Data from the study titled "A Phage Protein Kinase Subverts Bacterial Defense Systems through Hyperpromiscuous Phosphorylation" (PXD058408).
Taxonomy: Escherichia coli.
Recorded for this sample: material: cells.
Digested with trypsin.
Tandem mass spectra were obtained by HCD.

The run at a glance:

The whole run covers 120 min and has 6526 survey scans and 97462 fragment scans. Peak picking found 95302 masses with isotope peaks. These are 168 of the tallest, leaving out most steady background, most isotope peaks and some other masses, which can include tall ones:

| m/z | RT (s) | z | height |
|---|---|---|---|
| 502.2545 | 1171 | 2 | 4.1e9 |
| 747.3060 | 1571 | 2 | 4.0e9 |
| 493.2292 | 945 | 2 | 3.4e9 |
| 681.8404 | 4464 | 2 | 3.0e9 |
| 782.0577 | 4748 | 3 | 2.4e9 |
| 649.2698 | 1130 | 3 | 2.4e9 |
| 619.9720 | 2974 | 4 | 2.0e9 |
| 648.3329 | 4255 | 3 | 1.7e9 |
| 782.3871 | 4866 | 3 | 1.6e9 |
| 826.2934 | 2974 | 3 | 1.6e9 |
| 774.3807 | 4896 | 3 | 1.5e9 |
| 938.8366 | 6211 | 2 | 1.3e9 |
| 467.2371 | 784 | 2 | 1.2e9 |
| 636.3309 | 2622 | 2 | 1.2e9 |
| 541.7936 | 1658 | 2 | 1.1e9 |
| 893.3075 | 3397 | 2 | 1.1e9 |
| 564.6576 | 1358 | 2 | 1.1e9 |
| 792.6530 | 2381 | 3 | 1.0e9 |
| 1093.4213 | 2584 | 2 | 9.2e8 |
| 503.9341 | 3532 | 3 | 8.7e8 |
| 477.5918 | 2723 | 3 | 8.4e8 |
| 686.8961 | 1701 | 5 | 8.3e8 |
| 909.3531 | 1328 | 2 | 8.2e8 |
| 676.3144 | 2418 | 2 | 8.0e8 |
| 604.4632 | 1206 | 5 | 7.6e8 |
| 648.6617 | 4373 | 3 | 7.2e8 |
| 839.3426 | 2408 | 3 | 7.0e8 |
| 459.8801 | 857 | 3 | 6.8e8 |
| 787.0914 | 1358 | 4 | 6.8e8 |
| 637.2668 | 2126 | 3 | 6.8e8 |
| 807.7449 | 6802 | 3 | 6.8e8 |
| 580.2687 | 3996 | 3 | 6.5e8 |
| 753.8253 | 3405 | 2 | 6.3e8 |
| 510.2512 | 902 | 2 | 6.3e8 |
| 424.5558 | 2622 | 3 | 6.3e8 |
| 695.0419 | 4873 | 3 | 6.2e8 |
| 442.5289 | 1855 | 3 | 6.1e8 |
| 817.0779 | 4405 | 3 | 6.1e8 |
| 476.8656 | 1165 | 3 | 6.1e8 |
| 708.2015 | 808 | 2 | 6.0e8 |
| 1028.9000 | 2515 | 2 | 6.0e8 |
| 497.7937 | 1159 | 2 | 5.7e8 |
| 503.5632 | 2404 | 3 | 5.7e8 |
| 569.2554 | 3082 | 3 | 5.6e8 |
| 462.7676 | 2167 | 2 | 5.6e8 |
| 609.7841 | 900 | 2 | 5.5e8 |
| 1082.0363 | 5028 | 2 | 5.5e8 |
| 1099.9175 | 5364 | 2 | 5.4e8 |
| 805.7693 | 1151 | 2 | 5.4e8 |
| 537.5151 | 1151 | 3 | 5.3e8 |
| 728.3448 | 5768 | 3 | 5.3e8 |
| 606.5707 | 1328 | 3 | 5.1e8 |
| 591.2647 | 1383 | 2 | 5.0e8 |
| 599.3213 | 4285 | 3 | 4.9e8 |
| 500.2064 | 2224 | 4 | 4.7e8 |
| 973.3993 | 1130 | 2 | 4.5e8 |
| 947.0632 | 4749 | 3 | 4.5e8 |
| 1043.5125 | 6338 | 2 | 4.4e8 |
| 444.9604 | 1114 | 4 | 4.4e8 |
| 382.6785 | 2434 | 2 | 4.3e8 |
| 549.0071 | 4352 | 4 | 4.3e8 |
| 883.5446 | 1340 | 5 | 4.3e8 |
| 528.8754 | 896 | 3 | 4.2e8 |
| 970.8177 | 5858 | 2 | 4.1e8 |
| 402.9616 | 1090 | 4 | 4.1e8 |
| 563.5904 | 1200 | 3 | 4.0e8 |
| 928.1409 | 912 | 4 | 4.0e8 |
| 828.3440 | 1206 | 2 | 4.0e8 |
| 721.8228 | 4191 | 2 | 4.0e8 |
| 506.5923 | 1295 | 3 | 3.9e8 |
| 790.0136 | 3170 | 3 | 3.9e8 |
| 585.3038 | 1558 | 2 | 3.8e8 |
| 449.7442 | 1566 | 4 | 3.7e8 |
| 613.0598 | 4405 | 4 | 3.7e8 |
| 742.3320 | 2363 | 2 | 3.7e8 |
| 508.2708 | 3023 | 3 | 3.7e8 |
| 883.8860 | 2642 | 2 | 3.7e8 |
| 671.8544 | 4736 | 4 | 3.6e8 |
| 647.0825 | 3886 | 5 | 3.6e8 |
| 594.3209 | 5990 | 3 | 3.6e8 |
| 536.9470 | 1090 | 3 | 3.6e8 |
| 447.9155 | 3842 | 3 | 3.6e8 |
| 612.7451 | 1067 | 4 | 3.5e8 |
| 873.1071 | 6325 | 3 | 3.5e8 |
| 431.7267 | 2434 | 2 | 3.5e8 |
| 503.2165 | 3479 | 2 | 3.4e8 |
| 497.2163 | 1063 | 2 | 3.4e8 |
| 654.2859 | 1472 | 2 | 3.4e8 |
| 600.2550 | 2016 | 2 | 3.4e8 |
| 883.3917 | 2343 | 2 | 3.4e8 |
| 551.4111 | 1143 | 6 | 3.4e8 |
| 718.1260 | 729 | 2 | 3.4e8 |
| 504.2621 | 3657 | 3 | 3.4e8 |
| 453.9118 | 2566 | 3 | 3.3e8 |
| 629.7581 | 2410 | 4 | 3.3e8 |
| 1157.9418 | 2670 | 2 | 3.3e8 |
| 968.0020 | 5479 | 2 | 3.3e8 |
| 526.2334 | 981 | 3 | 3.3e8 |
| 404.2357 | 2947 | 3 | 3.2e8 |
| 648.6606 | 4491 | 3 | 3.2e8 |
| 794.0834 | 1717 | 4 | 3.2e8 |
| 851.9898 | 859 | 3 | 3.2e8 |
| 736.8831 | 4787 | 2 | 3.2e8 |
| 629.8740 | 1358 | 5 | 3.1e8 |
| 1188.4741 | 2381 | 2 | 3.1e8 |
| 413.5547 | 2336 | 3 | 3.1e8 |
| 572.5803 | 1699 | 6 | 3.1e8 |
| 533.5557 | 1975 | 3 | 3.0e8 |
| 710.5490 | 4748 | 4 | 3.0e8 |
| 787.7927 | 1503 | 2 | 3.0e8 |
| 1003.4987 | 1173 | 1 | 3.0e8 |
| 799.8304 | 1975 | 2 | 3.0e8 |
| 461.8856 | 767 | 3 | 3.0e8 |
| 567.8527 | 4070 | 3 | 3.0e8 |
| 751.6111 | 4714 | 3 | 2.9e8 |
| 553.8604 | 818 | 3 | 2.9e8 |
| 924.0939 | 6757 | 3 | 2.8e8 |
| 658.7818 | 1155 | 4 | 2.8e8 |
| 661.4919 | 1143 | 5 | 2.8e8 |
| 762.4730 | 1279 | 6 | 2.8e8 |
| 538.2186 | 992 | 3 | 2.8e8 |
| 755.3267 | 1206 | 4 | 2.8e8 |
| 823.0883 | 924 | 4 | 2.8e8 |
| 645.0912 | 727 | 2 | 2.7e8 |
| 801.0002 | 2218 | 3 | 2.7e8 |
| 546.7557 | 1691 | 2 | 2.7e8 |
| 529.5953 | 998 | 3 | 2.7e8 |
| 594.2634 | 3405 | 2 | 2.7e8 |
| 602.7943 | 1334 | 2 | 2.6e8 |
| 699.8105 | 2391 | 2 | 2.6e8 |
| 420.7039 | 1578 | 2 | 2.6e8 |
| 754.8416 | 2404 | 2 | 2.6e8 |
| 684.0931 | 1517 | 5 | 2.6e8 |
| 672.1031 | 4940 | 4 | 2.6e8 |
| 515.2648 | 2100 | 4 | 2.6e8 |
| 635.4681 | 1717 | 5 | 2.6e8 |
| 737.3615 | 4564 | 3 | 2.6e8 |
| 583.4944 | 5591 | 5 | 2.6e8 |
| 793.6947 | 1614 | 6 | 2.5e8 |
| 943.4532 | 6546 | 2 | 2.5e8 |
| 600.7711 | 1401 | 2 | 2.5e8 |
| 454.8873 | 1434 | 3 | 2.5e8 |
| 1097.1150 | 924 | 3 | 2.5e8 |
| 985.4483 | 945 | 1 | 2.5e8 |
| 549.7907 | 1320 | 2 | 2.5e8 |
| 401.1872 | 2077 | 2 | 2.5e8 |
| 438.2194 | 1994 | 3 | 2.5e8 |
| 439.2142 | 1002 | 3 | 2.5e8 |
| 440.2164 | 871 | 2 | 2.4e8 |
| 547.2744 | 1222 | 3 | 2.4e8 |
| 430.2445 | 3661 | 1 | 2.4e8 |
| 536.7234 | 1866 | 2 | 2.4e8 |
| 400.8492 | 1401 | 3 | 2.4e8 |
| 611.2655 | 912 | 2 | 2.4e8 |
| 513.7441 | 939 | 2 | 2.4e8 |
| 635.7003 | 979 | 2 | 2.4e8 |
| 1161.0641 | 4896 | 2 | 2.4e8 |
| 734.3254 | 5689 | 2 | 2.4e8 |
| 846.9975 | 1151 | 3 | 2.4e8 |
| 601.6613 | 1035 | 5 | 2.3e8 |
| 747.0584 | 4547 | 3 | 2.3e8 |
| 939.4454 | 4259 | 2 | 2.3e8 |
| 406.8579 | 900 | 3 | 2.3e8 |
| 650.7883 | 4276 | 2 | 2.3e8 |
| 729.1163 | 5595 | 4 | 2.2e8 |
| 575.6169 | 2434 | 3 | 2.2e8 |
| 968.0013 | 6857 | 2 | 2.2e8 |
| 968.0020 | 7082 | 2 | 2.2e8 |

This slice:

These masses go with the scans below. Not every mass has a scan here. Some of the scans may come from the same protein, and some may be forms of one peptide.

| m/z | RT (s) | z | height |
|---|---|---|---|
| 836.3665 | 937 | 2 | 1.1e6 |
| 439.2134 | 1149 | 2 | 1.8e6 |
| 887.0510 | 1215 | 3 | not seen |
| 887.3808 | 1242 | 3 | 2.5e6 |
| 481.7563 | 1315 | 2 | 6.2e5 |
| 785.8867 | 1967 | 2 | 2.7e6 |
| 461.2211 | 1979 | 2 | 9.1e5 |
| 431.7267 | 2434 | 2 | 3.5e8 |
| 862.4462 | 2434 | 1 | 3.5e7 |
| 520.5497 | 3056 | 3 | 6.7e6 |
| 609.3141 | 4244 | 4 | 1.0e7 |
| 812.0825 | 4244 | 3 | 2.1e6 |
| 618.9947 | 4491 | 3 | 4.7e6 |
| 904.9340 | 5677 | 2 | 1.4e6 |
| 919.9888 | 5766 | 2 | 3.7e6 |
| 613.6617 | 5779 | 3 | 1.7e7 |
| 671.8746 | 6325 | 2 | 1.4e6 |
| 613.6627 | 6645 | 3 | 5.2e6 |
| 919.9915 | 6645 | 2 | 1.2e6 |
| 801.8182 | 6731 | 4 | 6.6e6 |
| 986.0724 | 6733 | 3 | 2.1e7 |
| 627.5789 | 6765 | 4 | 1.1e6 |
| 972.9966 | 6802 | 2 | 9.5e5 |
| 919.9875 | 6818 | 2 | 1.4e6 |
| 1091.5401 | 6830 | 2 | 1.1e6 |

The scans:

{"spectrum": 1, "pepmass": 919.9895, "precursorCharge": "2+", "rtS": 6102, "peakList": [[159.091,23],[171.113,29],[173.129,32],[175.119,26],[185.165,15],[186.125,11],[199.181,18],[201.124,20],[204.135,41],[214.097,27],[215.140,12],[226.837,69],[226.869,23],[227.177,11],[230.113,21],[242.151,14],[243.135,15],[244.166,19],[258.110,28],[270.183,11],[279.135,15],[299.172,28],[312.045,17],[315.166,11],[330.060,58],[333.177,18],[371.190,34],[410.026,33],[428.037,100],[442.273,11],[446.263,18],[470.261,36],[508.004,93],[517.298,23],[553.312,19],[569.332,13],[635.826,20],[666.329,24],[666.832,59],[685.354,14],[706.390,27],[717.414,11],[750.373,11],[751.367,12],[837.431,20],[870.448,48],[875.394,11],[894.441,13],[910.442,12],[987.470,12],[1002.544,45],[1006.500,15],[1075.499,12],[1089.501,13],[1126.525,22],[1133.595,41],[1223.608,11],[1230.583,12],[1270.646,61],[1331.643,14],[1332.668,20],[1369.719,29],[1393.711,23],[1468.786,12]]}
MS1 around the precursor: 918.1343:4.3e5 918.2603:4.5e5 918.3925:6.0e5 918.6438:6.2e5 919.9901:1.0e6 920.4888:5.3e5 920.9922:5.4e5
Proposed sequence: GAEIVVHMGIDTVALEGK
Posterior probability: 0.99
Protein: PTS system N-acetylglucosamine-specific EIICBA component (nagE, P09323)
Labelled peaks:
y2-H2O	186.125
y2	204.135
a3	230.113
b3	258.110
y3-H2O	315.166
y3	333.177
b4	371.190
y4	446.263
b5	470.261
y5	517.298
b6	569.332
y12(2+)	635.826
y13(2+)	685.354
b7	706.390
y7	717.414
b8	837.431
b9	894.441
y10	1002.544
y11	1133.595
b12	1223.608
y12	1270.646
y13	1369.719
b14	1393.711
y14	1468.786

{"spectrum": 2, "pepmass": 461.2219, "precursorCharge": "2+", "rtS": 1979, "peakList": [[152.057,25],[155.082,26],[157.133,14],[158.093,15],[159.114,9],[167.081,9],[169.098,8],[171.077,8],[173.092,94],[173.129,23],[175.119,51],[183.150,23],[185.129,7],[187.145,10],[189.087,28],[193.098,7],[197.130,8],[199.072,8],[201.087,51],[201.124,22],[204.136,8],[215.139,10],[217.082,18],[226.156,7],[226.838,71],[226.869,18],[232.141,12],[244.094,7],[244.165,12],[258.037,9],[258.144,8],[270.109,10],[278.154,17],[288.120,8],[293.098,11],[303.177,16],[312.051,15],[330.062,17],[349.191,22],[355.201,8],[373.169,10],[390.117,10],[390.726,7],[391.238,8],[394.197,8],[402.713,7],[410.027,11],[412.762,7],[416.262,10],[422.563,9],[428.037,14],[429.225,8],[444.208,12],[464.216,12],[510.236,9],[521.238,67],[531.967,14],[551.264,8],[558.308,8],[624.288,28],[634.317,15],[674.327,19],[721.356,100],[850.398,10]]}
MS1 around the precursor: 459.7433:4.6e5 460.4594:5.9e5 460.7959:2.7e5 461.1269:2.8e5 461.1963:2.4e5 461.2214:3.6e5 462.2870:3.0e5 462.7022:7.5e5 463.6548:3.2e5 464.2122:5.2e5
Proposed sequence: AESIGDAMK
Posterior probability: 0.99
Protein: PTS system N-acetylglucosamine-specific EIICBA component (nagE, P09323)
Labelled peaks:
a2	173.092
b2	201.087
int GDA	244.094
int SIG	258.144
b3-H2O	270.109
y2	278.154
b3	288.120
y3	349.191
int SIGD	373.169
y4	464.216
y5	521.238
y6	634.317
y7	721.356
y8	850.398

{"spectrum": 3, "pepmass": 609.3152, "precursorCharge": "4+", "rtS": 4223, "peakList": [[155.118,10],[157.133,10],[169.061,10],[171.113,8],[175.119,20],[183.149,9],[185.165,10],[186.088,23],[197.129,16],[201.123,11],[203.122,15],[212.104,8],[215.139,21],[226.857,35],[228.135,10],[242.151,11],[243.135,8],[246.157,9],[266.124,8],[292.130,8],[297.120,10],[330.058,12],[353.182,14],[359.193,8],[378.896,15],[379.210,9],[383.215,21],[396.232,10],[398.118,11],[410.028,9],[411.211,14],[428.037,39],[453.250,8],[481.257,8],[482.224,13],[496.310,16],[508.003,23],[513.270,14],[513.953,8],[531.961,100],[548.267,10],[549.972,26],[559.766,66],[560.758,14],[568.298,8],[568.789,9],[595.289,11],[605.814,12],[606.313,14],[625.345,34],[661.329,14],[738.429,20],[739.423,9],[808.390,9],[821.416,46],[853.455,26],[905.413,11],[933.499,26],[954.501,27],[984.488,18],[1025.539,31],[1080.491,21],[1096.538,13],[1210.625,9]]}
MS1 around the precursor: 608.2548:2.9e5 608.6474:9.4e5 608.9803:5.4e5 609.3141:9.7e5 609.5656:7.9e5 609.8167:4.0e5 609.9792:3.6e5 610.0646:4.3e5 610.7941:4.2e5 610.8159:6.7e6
Proposed sequence: VMIHQPLGGYQGQATDIEIHAR
Posterior probability: 0.99
Protein: ATP-dependent Clp protease proteolytic subunit (clpP, P0A6G9)
Labelled peaks:
y1	175.119
a2	203.122
int LGG	228.135
y2	246.157
int IHQ	379.210
y3	383.215
b4	481.257
y9(2+)	513.270
y10-H2O(2+)	568.298
y10-NH3(2+)	568.789
y11(2+)	605.814
y11(2+) isotope	606.313
y5	625.345
y12-NH3(2+)	661.329
y6	738.429
y15(2+)	808.390
y7	853.455
b9	933.499
y8	954.501
y9	1025.539
y11	1210.625

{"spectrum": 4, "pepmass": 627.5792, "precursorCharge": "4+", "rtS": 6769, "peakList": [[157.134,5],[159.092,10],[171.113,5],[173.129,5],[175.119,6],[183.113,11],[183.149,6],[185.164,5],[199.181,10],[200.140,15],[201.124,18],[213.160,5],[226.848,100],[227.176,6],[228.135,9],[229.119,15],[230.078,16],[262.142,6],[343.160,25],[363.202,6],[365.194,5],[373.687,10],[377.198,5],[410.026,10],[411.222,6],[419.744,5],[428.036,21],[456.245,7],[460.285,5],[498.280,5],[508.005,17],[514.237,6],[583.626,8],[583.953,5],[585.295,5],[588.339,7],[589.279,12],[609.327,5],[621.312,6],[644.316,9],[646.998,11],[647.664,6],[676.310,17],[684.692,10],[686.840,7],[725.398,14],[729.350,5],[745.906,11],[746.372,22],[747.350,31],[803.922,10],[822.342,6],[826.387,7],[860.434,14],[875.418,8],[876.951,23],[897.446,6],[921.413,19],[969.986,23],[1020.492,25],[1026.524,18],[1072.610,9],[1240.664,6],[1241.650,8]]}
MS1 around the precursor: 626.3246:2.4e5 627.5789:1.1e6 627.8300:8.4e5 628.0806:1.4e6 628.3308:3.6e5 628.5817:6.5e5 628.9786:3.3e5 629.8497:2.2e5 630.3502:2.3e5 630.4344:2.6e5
Proposed sequence: LDNIIWFDHLSTDVIHQVVDK
Posterior probability: 0.99
Protein: ATP-dependent Clp protease ATP-binding subunit ClpA (clpA, P0ABI1)
Labelled peaks:
Imm-W	159.092
a2	201.124
b2	229.119
y2	262.142
b3	343.160
y6(2+)	363.202
int HQV	365.194
y7(2+)	419.744
b4	456.245
y4	460.285
y5	588.339
y16(3+)	646.998
y17(3+)	684.692
y6	725.398
y13(2+)	745.906
y15(2+)	876.951
y16(2+)	969.986
y17(2+)	1026.524
y11	1240.664

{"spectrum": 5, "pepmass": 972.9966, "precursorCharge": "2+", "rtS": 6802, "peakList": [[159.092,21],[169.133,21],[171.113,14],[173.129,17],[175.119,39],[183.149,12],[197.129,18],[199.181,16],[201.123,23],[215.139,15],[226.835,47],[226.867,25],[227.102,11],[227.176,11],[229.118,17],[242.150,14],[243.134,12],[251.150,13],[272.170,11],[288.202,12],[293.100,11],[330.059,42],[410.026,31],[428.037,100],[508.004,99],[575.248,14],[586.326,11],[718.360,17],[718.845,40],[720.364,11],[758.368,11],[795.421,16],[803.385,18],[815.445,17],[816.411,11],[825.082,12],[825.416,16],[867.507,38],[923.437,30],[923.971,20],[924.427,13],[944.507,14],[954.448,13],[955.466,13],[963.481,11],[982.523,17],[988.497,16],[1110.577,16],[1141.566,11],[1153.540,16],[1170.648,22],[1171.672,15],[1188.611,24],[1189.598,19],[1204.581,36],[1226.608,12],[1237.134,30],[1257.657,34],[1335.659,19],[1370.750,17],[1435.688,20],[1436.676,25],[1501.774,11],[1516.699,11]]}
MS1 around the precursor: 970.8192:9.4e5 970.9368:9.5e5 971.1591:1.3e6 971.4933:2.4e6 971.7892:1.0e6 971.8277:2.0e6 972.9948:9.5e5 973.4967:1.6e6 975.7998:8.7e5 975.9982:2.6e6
Proposed sequence: SDIQMIFQDPLASLNPR
Posterior probability: 0.98
Protein: Oligopeptide transport ATP-binding protein OppF (oppF, P77737)
Labelled peaks:
y1	175.119
y2	272.170
b5	575.248
y5	586.326
y8	867.507
y9	982.523
y10	1110.577
y11	1257.657
y12	1370.750
y13	1501.774

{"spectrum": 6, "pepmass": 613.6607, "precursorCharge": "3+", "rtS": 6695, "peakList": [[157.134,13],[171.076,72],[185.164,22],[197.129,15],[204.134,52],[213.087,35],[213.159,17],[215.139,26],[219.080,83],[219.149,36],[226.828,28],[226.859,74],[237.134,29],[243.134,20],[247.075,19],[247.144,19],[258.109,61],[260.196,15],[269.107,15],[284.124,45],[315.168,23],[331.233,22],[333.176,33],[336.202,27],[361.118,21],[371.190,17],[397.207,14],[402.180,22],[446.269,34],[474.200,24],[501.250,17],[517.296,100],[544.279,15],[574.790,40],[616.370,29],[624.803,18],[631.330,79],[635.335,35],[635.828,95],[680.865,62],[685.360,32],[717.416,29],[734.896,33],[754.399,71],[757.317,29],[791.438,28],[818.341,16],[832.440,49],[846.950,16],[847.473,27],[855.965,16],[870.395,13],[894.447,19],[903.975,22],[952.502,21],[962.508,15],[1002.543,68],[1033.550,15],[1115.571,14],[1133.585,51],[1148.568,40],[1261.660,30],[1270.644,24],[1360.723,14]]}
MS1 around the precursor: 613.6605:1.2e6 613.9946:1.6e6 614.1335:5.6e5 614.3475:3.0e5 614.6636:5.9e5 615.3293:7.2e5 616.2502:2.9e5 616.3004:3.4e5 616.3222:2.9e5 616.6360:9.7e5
Same neutral mass as scan 1, at another charge, but 10 min later. The peaks in common include that scan's y3, y5, y7, y10, y11, y12, y12(2+) and y13(2+).
Proposed sequence: GAEIVVHMGIDTVALEGK
Posterior probability: 0.99
Protein: PTS system N-acetylglucosamine-specific EIICBA component (nagE, P09323)
Labelled peaks:
y2	204.134
b3	258.109
y3-H2O	315.168
y3	333.176
int VVH	336.202
b4	371.190
y5	517.296
y6	616.370
y12(2+)	635.828
y13(2+)	685.360
y7	717.416
y14(2+)	734.896
y15(2+)	791.438
y8	832.440
y16(2+)	855.965
b9	894.447
y10	1002.543
y11-H2O	1115.571
y11	1133.585
y12	1270.644

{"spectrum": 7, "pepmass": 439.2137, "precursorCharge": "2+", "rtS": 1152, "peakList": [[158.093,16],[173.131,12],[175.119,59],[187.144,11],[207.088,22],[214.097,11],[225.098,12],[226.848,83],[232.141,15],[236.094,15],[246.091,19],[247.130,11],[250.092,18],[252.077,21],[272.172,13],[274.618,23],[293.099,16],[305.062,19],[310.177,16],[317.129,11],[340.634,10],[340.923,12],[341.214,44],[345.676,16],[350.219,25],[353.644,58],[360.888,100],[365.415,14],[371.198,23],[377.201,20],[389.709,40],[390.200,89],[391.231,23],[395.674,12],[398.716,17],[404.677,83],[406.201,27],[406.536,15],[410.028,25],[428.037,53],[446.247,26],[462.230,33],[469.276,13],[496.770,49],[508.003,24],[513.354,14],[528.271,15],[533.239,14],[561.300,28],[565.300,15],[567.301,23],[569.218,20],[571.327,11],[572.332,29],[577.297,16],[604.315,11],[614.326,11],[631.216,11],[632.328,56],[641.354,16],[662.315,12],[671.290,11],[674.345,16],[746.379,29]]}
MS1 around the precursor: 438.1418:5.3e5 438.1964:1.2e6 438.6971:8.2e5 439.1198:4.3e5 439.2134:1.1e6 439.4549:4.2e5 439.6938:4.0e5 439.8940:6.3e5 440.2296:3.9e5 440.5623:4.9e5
Proposed sequence: MNAVTEGR
Posterior probability: 0.99
Protein: Oligopeptide transport ATP-binding protein OppF (oppF, P77737)
Labelled peaks:
y1-NH3	158.093
y1	175.119
y2	232.141
b2	246.091
b3	317.129
y4	462.230
y5	561.300
y6-H2O	614.326
y7	746.379

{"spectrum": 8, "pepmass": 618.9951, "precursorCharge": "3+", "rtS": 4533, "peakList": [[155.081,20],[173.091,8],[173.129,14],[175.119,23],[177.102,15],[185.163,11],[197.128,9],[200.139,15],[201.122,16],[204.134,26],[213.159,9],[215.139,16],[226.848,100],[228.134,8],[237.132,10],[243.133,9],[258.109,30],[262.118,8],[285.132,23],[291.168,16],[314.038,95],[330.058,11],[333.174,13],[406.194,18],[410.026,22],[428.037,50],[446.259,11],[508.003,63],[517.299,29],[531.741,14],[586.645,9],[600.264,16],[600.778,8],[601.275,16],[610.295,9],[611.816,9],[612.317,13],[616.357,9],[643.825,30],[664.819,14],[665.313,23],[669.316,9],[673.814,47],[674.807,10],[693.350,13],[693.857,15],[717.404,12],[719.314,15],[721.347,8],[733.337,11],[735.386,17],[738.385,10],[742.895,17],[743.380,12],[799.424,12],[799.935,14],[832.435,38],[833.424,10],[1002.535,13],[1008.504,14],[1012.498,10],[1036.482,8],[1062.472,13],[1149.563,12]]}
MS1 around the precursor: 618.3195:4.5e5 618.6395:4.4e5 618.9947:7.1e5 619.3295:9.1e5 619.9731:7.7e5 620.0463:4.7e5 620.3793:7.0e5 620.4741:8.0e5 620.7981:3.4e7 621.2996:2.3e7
Relative to scan 1, the neutral mass is about 16.00 Da heavier. Shared peaks include that scan's b3, y2, y3, y4, y5, y7 and y10. Shifted by that mass, divided by the ion's charge: scan 1's y12(2+) to 643.825, y13(2+) to 693.350.
Proposed sequence: GAEIVVHM[Oxidation]GIDTVALEGK
Posterior probability: 0.99
Protein: PTS system N-acetylglucosamine-specific EIICBA component (nagE, P09323)
Labelled peaks:
y2	204.134
b3	258.109
y3	333.174
y4	446.259
y5	517.299
y12-CH4SO(2+)	611.816
y6	616.357
y12(2+)	643.825
y13(2+)	693.350
y13(2+) isotope	693.857
y7	717.404
y14(2+)	742.895
y15(2+)	799.424
y8	832.435
y10	1002.535
y11	1149.563

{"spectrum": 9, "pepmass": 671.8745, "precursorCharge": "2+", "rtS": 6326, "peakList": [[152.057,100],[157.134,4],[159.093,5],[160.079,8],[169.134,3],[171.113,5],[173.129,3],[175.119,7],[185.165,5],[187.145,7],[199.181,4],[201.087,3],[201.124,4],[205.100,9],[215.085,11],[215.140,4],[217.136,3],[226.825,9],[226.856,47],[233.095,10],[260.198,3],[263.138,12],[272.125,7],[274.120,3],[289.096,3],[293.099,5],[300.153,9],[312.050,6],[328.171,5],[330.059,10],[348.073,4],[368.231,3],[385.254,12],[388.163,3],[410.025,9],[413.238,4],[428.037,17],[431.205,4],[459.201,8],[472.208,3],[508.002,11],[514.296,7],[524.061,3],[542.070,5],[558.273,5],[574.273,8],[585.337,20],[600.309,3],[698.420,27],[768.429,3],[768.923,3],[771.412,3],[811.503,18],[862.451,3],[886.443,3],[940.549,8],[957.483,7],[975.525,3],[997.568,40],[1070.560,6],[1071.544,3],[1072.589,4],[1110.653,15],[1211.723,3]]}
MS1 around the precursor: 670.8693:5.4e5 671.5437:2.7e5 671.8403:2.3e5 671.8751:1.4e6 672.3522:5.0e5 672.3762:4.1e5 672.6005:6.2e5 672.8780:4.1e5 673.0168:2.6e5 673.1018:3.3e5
Proposed sequence: MTIGEIIAEPLR
Posterior probability: 0.99
Protein: Oligopeptide transport ATP-binding protein OppF (oppF, P77737)
Labelled peaks:
y1	175.119
a2	205.100
b2-H2O	215.085
b2	233.095
b3-H2O	328.171
y3-NH3	368.231
y3	385.254
int IGEI	413.238
y4	514.296
y5	585.337
y6	698.420
y7	811.503
y8	940.549
y9	997.568
y10	1110.653

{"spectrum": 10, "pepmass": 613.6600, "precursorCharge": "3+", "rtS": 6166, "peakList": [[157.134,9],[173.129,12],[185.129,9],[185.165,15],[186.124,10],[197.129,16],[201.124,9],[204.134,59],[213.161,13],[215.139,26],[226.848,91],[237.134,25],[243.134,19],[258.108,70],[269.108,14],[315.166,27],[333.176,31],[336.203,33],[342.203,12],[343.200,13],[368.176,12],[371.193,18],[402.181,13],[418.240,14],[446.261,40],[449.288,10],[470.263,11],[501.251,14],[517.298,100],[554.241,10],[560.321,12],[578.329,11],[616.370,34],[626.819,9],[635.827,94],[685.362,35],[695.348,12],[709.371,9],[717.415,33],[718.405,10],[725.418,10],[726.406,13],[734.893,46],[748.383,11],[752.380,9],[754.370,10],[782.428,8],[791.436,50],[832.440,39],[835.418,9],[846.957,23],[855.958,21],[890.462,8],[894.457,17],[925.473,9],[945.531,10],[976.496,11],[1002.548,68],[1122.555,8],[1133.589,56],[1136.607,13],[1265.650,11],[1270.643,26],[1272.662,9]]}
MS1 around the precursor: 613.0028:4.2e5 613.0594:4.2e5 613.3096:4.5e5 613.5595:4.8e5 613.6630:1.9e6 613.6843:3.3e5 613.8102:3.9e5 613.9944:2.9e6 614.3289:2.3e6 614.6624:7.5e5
The same precursor as scan 6, but 9 min earlier. Recurring here: that scan's y10, y11, y12, y12(2+), y13(2+), y14(2+), y15(2+) and y16(2+).
Proposed sequence: GAEIVVHMGIDTVALEGK
Posterior probability: 0.99
Protein: PTS system N-acetylglucosamine-specific EIICBA component (nagE, P09323)
Labelled peaks:
int AL-CO	157.134
int TV-CO	173.129
int AL	185.129
int IV-CO	185.165
y2-H2O	186.124
int TV	201.124
y2	204.134
int IV	213.161
int EI-CO	215.139
int VH	237.134
int EI	243.134
b3	258.108
int HM	269.108
y3-H2O	315.166
y3	333.176
int VVH	336.203
int EIV	342.203
a4	343.200
int VHM	368.176
b4	371.193
y4	446.261
int IVVH	449.288
b5	470.263
y5	517.298
y6	616.370
y12-H2O(2+)	626.819
y12(2+)	635.827
y13(2+)	685.362
y7	717.415
y14(2+)	734.893
y15-H2O(2+)	782.428
y15(2+)	791.436
y8	832.440
y16-H2O(2+)	846.957
y16(2+)	855.958
b9	894.457
y9	945.531
y10	1002.548
b11	1122.555
y11	1133.589
y12	1270.643

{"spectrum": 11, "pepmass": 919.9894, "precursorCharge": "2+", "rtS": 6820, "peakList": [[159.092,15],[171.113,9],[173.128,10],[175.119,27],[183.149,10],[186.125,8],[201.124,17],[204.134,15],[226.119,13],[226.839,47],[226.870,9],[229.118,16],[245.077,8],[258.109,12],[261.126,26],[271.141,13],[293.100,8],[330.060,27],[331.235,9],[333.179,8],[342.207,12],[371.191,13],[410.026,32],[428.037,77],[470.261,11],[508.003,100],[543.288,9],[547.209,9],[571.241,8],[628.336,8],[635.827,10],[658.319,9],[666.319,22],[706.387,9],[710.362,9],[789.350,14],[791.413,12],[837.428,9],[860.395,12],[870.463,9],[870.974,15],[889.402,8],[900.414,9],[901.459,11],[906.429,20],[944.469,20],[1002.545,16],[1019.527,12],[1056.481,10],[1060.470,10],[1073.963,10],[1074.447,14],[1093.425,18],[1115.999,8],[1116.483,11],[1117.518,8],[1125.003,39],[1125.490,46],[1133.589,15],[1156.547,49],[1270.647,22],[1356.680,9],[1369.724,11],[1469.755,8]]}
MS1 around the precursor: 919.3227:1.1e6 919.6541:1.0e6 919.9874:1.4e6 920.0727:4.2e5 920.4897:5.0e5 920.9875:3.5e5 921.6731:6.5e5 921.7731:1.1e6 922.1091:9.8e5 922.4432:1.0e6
Same precursor as scan 1, but 12 min later. Recurring here: that scan's b8, y2, y3, y10, y11, y12, y12(2+) and y13.
Proposed sequence: GAEIVVHMGIDTVALEGK
Posterior probability: 0.90
Protein: PTS system N-acetylglucosamine-specific EIICBA component (nagE, P09323)
Labelled peaks:
y2-H2O	186.125
y2	204.134
b3	258.109
y3	333.179
b4	371.191
b5	470.261
y12(2+)	635.827
b7	706.387
b8	837.428
y10	1002.545
y11	1133.589
y12	1270.647
y13	1369.724

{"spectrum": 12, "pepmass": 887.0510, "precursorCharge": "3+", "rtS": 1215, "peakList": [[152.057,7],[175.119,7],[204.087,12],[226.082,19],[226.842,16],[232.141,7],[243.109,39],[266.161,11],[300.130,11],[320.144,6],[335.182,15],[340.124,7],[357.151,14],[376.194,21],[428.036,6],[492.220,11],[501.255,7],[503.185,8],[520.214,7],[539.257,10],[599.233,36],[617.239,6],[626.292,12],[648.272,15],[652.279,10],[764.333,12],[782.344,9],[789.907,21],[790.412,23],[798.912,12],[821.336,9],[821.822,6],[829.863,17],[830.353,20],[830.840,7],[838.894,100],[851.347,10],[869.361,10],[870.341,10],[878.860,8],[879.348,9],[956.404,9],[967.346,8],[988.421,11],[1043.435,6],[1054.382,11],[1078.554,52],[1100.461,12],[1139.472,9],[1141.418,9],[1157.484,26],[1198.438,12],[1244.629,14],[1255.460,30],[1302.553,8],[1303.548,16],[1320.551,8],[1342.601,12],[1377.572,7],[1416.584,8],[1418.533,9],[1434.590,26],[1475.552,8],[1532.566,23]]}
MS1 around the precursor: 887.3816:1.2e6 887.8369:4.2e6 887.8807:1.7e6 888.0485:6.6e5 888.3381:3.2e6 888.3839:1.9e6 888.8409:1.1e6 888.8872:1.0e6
Proposed sequence: KDEPTQSSDPGSQPNSEEQAGGEER
Posterior probability: 0.60
Protein: ATP-dependent Clp protease ATP-binding subunit ClpA (clpA, P0ABI1), if the peptide is right
Labelled peaks:
y1	175.119
b9	988.421
y12	1302.553

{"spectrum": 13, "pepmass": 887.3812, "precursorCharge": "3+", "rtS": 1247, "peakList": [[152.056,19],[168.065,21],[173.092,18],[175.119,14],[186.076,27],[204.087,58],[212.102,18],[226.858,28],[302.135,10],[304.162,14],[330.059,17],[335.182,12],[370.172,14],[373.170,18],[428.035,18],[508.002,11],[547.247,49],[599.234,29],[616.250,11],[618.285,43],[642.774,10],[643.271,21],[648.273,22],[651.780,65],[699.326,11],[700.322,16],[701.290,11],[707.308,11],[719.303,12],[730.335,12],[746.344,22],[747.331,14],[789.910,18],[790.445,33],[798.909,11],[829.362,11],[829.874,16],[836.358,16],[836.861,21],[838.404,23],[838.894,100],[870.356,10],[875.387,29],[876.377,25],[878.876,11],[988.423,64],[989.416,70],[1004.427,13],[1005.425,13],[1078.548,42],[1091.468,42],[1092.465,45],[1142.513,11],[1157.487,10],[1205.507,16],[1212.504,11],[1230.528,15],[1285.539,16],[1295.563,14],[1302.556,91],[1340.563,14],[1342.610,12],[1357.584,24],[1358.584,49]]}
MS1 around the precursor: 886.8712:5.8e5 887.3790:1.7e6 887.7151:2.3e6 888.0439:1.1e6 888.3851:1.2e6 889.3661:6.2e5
Proposed sequence: KDEPTQSSDPGSQ[Deamidated]PNSEEQAGGEER
Posterior probability: 0.35
Runners-up: KDEPTQ[Deamidated]SSDPGSQPNSEEQAGGEER - 0.25; KDEPTQSSDPGSQPNSEEQAGGEER picked at isotope +1 - 0.20
Protein: ATP-dependent Clp protease ATP-binding subunit ClpA (clpA, P0ABI1)
Labelled peaks (first sequence):
y1	175.119
int PN	212.102
y2	304.162
b3	373.170
y5	547.247
y6	618.285
y12-H2O(2+)	642.774
y12-NH3(2+)	643.271
y12(2+)	651.780
b6	699.326
y13-H2O(2+)	707.308
b14-H2O(2+)	719.303
y7	746.344
y16(2+)	836.861
y8	875.387
b9	988.423
y9	1004.427
y9 isotope	1005.425
y10	1091.468
y10 isotope	1092.465
b11	1142.513
y11	1205.507
b12-NH3	1212.504
y12-NH3	1285.539
y12	1302.556
b13-H2O	1340.563
b13	1358.584

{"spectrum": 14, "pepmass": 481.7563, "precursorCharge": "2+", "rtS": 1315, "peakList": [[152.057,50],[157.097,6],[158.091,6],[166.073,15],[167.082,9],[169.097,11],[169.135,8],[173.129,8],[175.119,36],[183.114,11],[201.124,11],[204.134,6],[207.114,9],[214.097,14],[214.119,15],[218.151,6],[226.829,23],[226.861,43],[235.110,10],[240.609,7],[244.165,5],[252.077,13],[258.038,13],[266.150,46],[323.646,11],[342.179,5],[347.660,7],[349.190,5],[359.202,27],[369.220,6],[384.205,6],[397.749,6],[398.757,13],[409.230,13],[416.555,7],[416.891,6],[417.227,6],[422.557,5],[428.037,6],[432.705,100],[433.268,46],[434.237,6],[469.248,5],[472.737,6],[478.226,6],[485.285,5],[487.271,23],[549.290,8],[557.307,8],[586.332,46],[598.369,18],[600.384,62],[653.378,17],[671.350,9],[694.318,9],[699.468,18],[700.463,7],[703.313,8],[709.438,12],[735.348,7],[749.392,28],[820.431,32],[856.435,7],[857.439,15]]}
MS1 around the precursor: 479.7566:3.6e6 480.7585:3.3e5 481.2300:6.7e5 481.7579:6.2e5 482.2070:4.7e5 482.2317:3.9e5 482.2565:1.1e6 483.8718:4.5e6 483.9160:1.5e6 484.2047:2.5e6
Proposed sequence: GLKWTDSR
Posterior probability: 0.90
Protein: Protein IscX (iscX, P0C0M0)
Labelled peaks:
y1-NH3	158.091
y1	175.119
y5-H2O(2+)	323.646
b6-H2O(2+)	342.179
y4	478.226
b4	485.285
b5	586.332

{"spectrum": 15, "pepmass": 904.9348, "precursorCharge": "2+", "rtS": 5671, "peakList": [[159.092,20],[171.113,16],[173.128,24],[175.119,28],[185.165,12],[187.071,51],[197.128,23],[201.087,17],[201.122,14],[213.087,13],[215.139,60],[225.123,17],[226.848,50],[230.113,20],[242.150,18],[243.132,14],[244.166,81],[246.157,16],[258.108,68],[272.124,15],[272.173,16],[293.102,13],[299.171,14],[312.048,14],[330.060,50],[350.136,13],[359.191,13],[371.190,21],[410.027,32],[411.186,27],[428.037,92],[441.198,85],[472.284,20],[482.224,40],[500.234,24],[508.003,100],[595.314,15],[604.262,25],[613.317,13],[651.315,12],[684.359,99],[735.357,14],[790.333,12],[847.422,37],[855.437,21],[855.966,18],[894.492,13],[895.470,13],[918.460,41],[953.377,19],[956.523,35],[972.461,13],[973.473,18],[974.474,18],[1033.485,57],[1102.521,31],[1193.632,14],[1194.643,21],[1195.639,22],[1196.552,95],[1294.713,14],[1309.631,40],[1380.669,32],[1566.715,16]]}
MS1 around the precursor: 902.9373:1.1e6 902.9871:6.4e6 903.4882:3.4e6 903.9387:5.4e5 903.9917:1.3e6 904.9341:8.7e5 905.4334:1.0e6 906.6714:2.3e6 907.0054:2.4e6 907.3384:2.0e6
Proposed sequence: EIGEALYDAYPDLDPK
Posterior probability: 0.99
Protein: Protein IscX (iscX, P0C0M0)
Labelled peaks:
a2	215.139
b2-H2O	225.123
b2	243.132
y2	244.166
int GEA	258.108
int YDA	350.136
y3	359.191
int IGEA	371.190
b4-H2O	411.186
int PDLD	441.198
y4	472.284
b5-H2O	482.224
b5	500.234
b6-H2O	595.314
b6	613.317
y6	684.359
y7	847.422
y8	918.460
y9	1033.485
y10	1196.552
y11	1309.631
y12	1380.669
y14	1566.715

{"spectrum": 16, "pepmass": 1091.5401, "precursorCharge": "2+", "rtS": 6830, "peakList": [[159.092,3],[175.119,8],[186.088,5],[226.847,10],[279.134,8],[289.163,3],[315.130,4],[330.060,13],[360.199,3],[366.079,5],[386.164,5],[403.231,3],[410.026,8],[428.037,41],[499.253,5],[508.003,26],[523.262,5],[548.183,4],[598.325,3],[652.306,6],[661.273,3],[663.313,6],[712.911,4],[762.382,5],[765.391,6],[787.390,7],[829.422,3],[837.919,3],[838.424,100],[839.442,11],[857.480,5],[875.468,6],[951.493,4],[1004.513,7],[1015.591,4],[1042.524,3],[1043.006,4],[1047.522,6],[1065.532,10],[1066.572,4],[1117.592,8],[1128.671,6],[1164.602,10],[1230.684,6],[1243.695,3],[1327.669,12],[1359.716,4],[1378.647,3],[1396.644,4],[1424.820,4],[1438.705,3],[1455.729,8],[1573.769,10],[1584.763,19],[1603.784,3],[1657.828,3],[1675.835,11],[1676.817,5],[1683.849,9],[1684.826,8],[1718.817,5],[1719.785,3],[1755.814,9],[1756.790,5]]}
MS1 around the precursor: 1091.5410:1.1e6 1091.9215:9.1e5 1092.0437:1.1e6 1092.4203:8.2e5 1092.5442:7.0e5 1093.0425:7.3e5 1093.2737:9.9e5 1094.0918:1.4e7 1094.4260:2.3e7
Proposed sequence: GQEALVEQYVNSVIEYAGGR
Posterior probability: 0.99
Labelled peaks:
y1	175.119
b2	186.088
y3	289.163
b3	315.130
y4	360.199
b4	386.164
b5	499.253
y5	523.262
b6	598.325
y6	652.306
y7	765.391
y9	951.493
y10-H2O	1047.522
y10	1065.532
y11	1164.602
y12	1327.669
y13-NH3	1438.705
y13	1455.729
y14	1584.763
y15	1683.849

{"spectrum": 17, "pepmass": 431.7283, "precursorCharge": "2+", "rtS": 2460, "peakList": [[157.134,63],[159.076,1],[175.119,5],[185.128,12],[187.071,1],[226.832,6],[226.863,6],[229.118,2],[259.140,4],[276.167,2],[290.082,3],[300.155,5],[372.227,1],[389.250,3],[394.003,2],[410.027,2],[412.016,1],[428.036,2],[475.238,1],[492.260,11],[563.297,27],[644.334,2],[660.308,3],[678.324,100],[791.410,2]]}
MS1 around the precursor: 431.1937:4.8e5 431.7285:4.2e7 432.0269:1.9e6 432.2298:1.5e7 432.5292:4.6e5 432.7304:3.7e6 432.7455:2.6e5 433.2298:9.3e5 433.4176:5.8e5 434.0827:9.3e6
Proposed sequence: AIDACITR
Posterior probability: 0.99
Protein: PTS system N-acetylglucosamine-specific EIICBA component (nagE, P09323)
Labelled peaks:
a2	157.134
int DA-CO	159.076
y1	175.119
b2	185.128
int DA	187.071
int ID	229.118
y2-NH3	259.140
y2	276.167
int DAC	290.082
b3	300.155
y3-NH3	372.227
y3	389.250
y4-NH3	475.238
y4	492.260
y5	563.297
y6-H2O	660.308
y6	678.324
y7	791.410

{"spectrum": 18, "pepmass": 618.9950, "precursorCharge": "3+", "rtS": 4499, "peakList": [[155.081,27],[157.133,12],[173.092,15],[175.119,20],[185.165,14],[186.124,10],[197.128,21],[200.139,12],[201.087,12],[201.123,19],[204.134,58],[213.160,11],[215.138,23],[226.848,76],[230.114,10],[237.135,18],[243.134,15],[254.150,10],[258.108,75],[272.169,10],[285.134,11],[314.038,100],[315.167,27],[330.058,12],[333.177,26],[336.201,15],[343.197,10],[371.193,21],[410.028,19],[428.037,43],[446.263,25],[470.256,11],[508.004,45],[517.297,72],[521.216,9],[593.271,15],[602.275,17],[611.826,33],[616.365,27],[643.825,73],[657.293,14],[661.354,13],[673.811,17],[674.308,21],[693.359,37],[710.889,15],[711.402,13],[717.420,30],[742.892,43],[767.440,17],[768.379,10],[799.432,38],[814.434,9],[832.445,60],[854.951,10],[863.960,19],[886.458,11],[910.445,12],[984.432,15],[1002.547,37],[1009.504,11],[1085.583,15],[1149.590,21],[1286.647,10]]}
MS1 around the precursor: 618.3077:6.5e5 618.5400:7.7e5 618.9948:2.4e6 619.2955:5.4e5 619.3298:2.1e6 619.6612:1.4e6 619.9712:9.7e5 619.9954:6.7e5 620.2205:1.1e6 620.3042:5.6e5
Same precursor as scan 8. Recurring here: that scan's y6, y7, y8, y10, y12(2+), y13(2+), y14(2+) and y15(2+).
Proposed sequence: GAEIVVHM[Oxidation]GIDTVALEGK
Posterior probability: 0.99
Protein: PTS system N-acetylglucosamine-specific EIICBA component (nagE, P09323)
Labelled peaks:
int AE-CO	173.092
int IV-CO	185.165
y2-H2O	186.124
int AE	201.087
int TV	201.123
y2	204.134
int IV	213.160
int EI-CO	215.138
a3	230.114
int VH	237.135
int EI	243.134
b3	258.108
y3-H2O	315.167
y3	333.177
int VVH	336.201
a4	343.197
b4	371.193
y4	446.263
b5	470.256
y5	517.297
y12-CH4SO(2+)	611.826
y6	616.365
y12(2+)	643.825
y13(2+)	693.359
y14-CH4SO(2+)	710.889
y7	717.420
y14(2+)	742.892
y15-CH4SO(2+)	767.440
y15(2+)	799.432
y8-H2O	814.434
y8	832.445
y16-H2O(2+)	854.951
y16(2+)	863.960
b9	910.445
y10	1002.547
y11-CH4SO	1085.583
y11	1149.590
y12	1286.647

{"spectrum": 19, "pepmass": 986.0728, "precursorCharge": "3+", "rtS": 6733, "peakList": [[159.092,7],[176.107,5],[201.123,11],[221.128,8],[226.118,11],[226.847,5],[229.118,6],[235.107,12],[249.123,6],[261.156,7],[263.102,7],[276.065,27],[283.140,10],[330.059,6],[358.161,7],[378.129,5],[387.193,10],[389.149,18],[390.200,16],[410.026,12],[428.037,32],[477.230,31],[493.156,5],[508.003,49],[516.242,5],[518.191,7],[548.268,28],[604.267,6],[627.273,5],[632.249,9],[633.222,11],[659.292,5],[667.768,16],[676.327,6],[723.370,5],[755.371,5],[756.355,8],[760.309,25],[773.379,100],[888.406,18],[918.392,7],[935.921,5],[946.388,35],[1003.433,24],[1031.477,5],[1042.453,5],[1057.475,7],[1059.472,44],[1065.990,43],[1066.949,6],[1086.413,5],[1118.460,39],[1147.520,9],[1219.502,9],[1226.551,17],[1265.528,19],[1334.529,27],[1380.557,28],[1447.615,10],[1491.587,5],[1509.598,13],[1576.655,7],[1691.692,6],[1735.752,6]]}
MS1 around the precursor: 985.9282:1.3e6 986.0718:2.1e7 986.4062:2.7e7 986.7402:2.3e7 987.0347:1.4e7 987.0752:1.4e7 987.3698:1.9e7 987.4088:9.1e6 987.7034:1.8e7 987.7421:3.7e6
Proposed sequence: FTDMHQWIC[Carbamidomethyl]DLEDFDDDPQASNEK
Posterior probability: 0.99
Protein: Protein IscX (iscX, P0C0M0)
Labelled peaks:
Imm-W	159.092
int DL-CO	201.123
a2	221.128
int PQ	226.118
int DL	229.118
int DF-CO	235.107
b2	249.123
int DF	263.102
int C[Carbamidomethyl]D	276.065
int DLE	358.161
int DFD	378.129
y7(2+)	387.193
int IC[Carbamidomethyl]D	389.149
y3	390.200
y4	477.230
int DFDD	493.156
int C[Carbamidomethyl]DLE	518.191
y5	548.268
int PQASNE	627.273
b5	632.249
b10(2+)	667.768
y6	676.327
y7-H2O	755.371
y7-NH3	756.355
b6	760.309
y7	773.379
y8	888.406
a7	918.392
b7	946.388
y9	1003.433
a8	1031.477
b8-NH3	1042.453
b8	1059.472
y10	1118.460
b9	1219.502
y11	1265.528
b10	1334.529
y12	1380.557
b11	1447.615
y13-H2O	1491.587
y13	1509.598
b12	1576.655
b13	1691.692

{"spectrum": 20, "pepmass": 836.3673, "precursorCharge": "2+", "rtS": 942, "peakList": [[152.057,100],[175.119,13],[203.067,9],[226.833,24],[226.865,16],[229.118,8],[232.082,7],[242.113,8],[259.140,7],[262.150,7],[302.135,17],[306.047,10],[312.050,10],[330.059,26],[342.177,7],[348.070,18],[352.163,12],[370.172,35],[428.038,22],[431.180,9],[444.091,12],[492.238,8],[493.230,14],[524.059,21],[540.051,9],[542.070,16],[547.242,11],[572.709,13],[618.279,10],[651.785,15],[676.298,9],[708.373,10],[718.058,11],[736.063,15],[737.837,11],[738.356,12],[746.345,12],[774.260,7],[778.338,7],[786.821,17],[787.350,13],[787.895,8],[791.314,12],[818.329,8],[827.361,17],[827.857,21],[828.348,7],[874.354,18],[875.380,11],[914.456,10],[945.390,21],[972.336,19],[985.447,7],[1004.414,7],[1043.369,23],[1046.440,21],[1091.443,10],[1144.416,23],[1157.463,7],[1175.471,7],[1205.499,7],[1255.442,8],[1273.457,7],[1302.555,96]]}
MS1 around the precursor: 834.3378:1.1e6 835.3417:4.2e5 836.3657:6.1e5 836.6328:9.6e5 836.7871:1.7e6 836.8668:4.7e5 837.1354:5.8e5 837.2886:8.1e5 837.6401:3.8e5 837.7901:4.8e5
Proposed sequence: PGSQPNSEEQAGGEER
Posterior probability: 0.99
Protein: ATP-dependent Clp protease ATP-binding subunit ClpA (clpA, P0ABI1)
Labelled peaks:
y1	175.119
b3	242.113
a4	342.177
b4-H2O	352.163
b4	370.172
y5	547.242
y6	618.279
y12(2+)	651.785
y7	746.345
p-H2O(2+)	827.361
p-NH3(2+)	827.857
y8	875.380
y9	1004.414
y10	1091.443
y11	1205.499
y12	1302.555

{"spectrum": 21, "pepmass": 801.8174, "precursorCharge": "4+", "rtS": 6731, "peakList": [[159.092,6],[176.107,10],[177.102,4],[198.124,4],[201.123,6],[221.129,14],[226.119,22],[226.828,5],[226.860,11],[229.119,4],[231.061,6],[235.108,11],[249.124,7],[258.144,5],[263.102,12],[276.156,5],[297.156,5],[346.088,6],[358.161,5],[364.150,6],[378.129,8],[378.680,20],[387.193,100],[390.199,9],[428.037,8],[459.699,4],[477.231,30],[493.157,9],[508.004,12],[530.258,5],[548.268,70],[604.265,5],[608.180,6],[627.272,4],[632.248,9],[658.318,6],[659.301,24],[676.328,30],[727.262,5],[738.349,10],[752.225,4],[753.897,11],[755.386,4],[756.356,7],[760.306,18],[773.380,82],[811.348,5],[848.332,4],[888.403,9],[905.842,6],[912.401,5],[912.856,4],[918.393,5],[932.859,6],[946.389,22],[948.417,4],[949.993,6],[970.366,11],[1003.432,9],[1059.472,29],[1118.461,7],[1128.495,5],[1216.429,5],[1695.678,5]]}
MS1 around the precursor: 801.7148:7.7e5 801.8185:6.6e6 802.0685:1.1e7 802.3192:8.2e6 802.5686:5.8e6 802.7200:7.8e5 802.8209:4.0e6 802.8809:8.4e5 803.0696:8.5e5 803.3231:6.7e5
Relative to scan 19, the neutral mass is about 248.04 Da heavier. The peaks in common include scan 19's y4, y5, y6, y7, y7(2+), y8, y9 and y10.
Proposed sequence: FTDMHQWIC[Glutathione]DLEDFDDDPQASNEK
Posterior probability: 0.85
Protein: Protein IscX (iscX, P0C0M0)
Labelled peaks:
Imm-W	159.092
int PQ-CO	198.124
int DL-CO	201.123
a2	221.129
int PQ	226.119
int DL	229.119
int DD	231.061
int DF-CO	235.108
b2	249.124
y2-H2O	258.144
int DF	263.102
y2	276.156
int PQA	297.156
int DDD	346.088
int DLE	358.161
b3	364.150
int DFD	378.129
y7-NH3(2+)	378.680
y7(2+)	387.193
y3	390.199
y4	477.231
int DFDD	493.157
y5-H2O	530.258
y5	548.268
int PQASNE	627.272
b5	632.248
y6-H2O	658.318
y6-NH3	659.301
y6	676.328
y7-NH3	756.356
b6	760.306
y7	773.380
b11(2+)	848.332
y8	888.403
b12(2+)	912.856
a7	918.393
b7	946.389
b13(2+)	970.366
y9	1003.432
b8	1059.472
y10	1118.461

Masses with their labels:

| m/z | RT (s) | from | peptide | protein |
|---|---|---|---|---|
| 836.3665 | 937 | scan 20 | PGSQPNSEEQAGGEER | clpA |
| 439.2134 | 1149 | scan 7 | MNAVTEGR | oppF |
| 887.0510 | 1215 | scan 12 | KDEPTQSSDPGSQPNSEEQAGGEER (uncertain) | clpA, if the peptide is right |
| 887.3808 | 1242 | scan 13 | KDEPTQSSDPGSQ[Deamidated]PNSEEQAGGEER (modification uncertain) | clpA |
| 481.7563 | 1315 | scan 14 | GLKWTDSR | iscX |
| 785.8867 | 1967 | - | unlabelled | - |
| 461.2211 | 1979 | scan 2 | AESIGDAMK | nagE |
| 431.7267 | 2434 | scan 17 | AIDACITR | nagE |
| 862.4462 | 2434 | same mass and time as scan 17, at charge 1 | AIDACITR | nagE |
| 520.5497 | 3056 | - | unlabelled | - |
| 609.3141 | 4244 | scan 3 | VMIHQPLGGYQGQATDIEIHAR | clpP |
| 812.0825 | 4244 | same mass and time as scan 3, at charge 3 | VMIHQPLGGYQGQATDIEIHAR | clpP |
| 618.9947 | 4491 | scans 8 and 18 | GAEIVVHM[Oxidation]GIDTVALEGK | nagE |
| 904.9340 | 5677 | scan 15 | EIGEALYDAYPDLDPK | iscX |
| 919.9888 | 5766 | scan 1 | GAEIVVHMGIDTVALEGK | nagE |
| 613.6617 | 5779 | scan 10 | GAEIVVHMGIDTVALEGK | nagE |
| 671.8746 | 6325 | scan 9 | MTIGEIIAEPLR | oppF |
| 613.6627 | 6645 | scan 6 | GAEIVVHMGIDTVALEGK | nagE |
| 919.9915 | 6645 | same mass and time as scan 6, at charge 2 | GAEIVVHMGIDTVALEGK | nagE |
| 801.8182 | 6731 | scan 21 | FTDMHQWIC[Glutathione]DLEDFDDDPQASNEK | iscX |
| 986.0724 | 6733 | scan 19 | FTDMHQWIC[Carbamidomethyl]DLEDFDDDPQASNEK | iscX |
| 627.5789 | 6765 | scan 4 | LDNIIWFDHLSTDVIHQVVDK | clpA |
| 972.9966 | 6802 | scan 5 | SDIQMIFQDPLASLNPR | oppF |
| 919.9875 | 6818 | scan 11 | GAEIVVHMGIDTVALEGK | nagE |
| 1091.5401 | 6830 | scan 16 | GQEALVEQYVNSVIEYAGGR | - |

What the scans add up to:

- Scans 1, 2, 6, 8, 10, 11, 17 and 18: 3 peptides of PTS system N-acetylglucosamine-specific EIICBA component (nagE, P09323). These scans cover residues 408-415, 455-463 and 563-580 of its 648 residues.
- Scans 4, 13 and 20: 3 peptides of ATP-dependent Clp protease ATP-binding subunit ClpA (clpA, P0ABI1). These scans cover residues 144-168 and 644-664 of its 758 residues. Scan 12 may belong here too.
- Scans 5, 7 and 9: 3 peptides of Oligopeptide transport ATP-binding protein OppF (oppF, P77737). These scans cover residues 1-8 and 101-129 of its 334 residues.
- Scans 14, 15, 19 and 21: 3 peptides of Protein IscX (iscX, P0C0M0). These scans cover residues 2-25 and 29-52 of its 66 residues.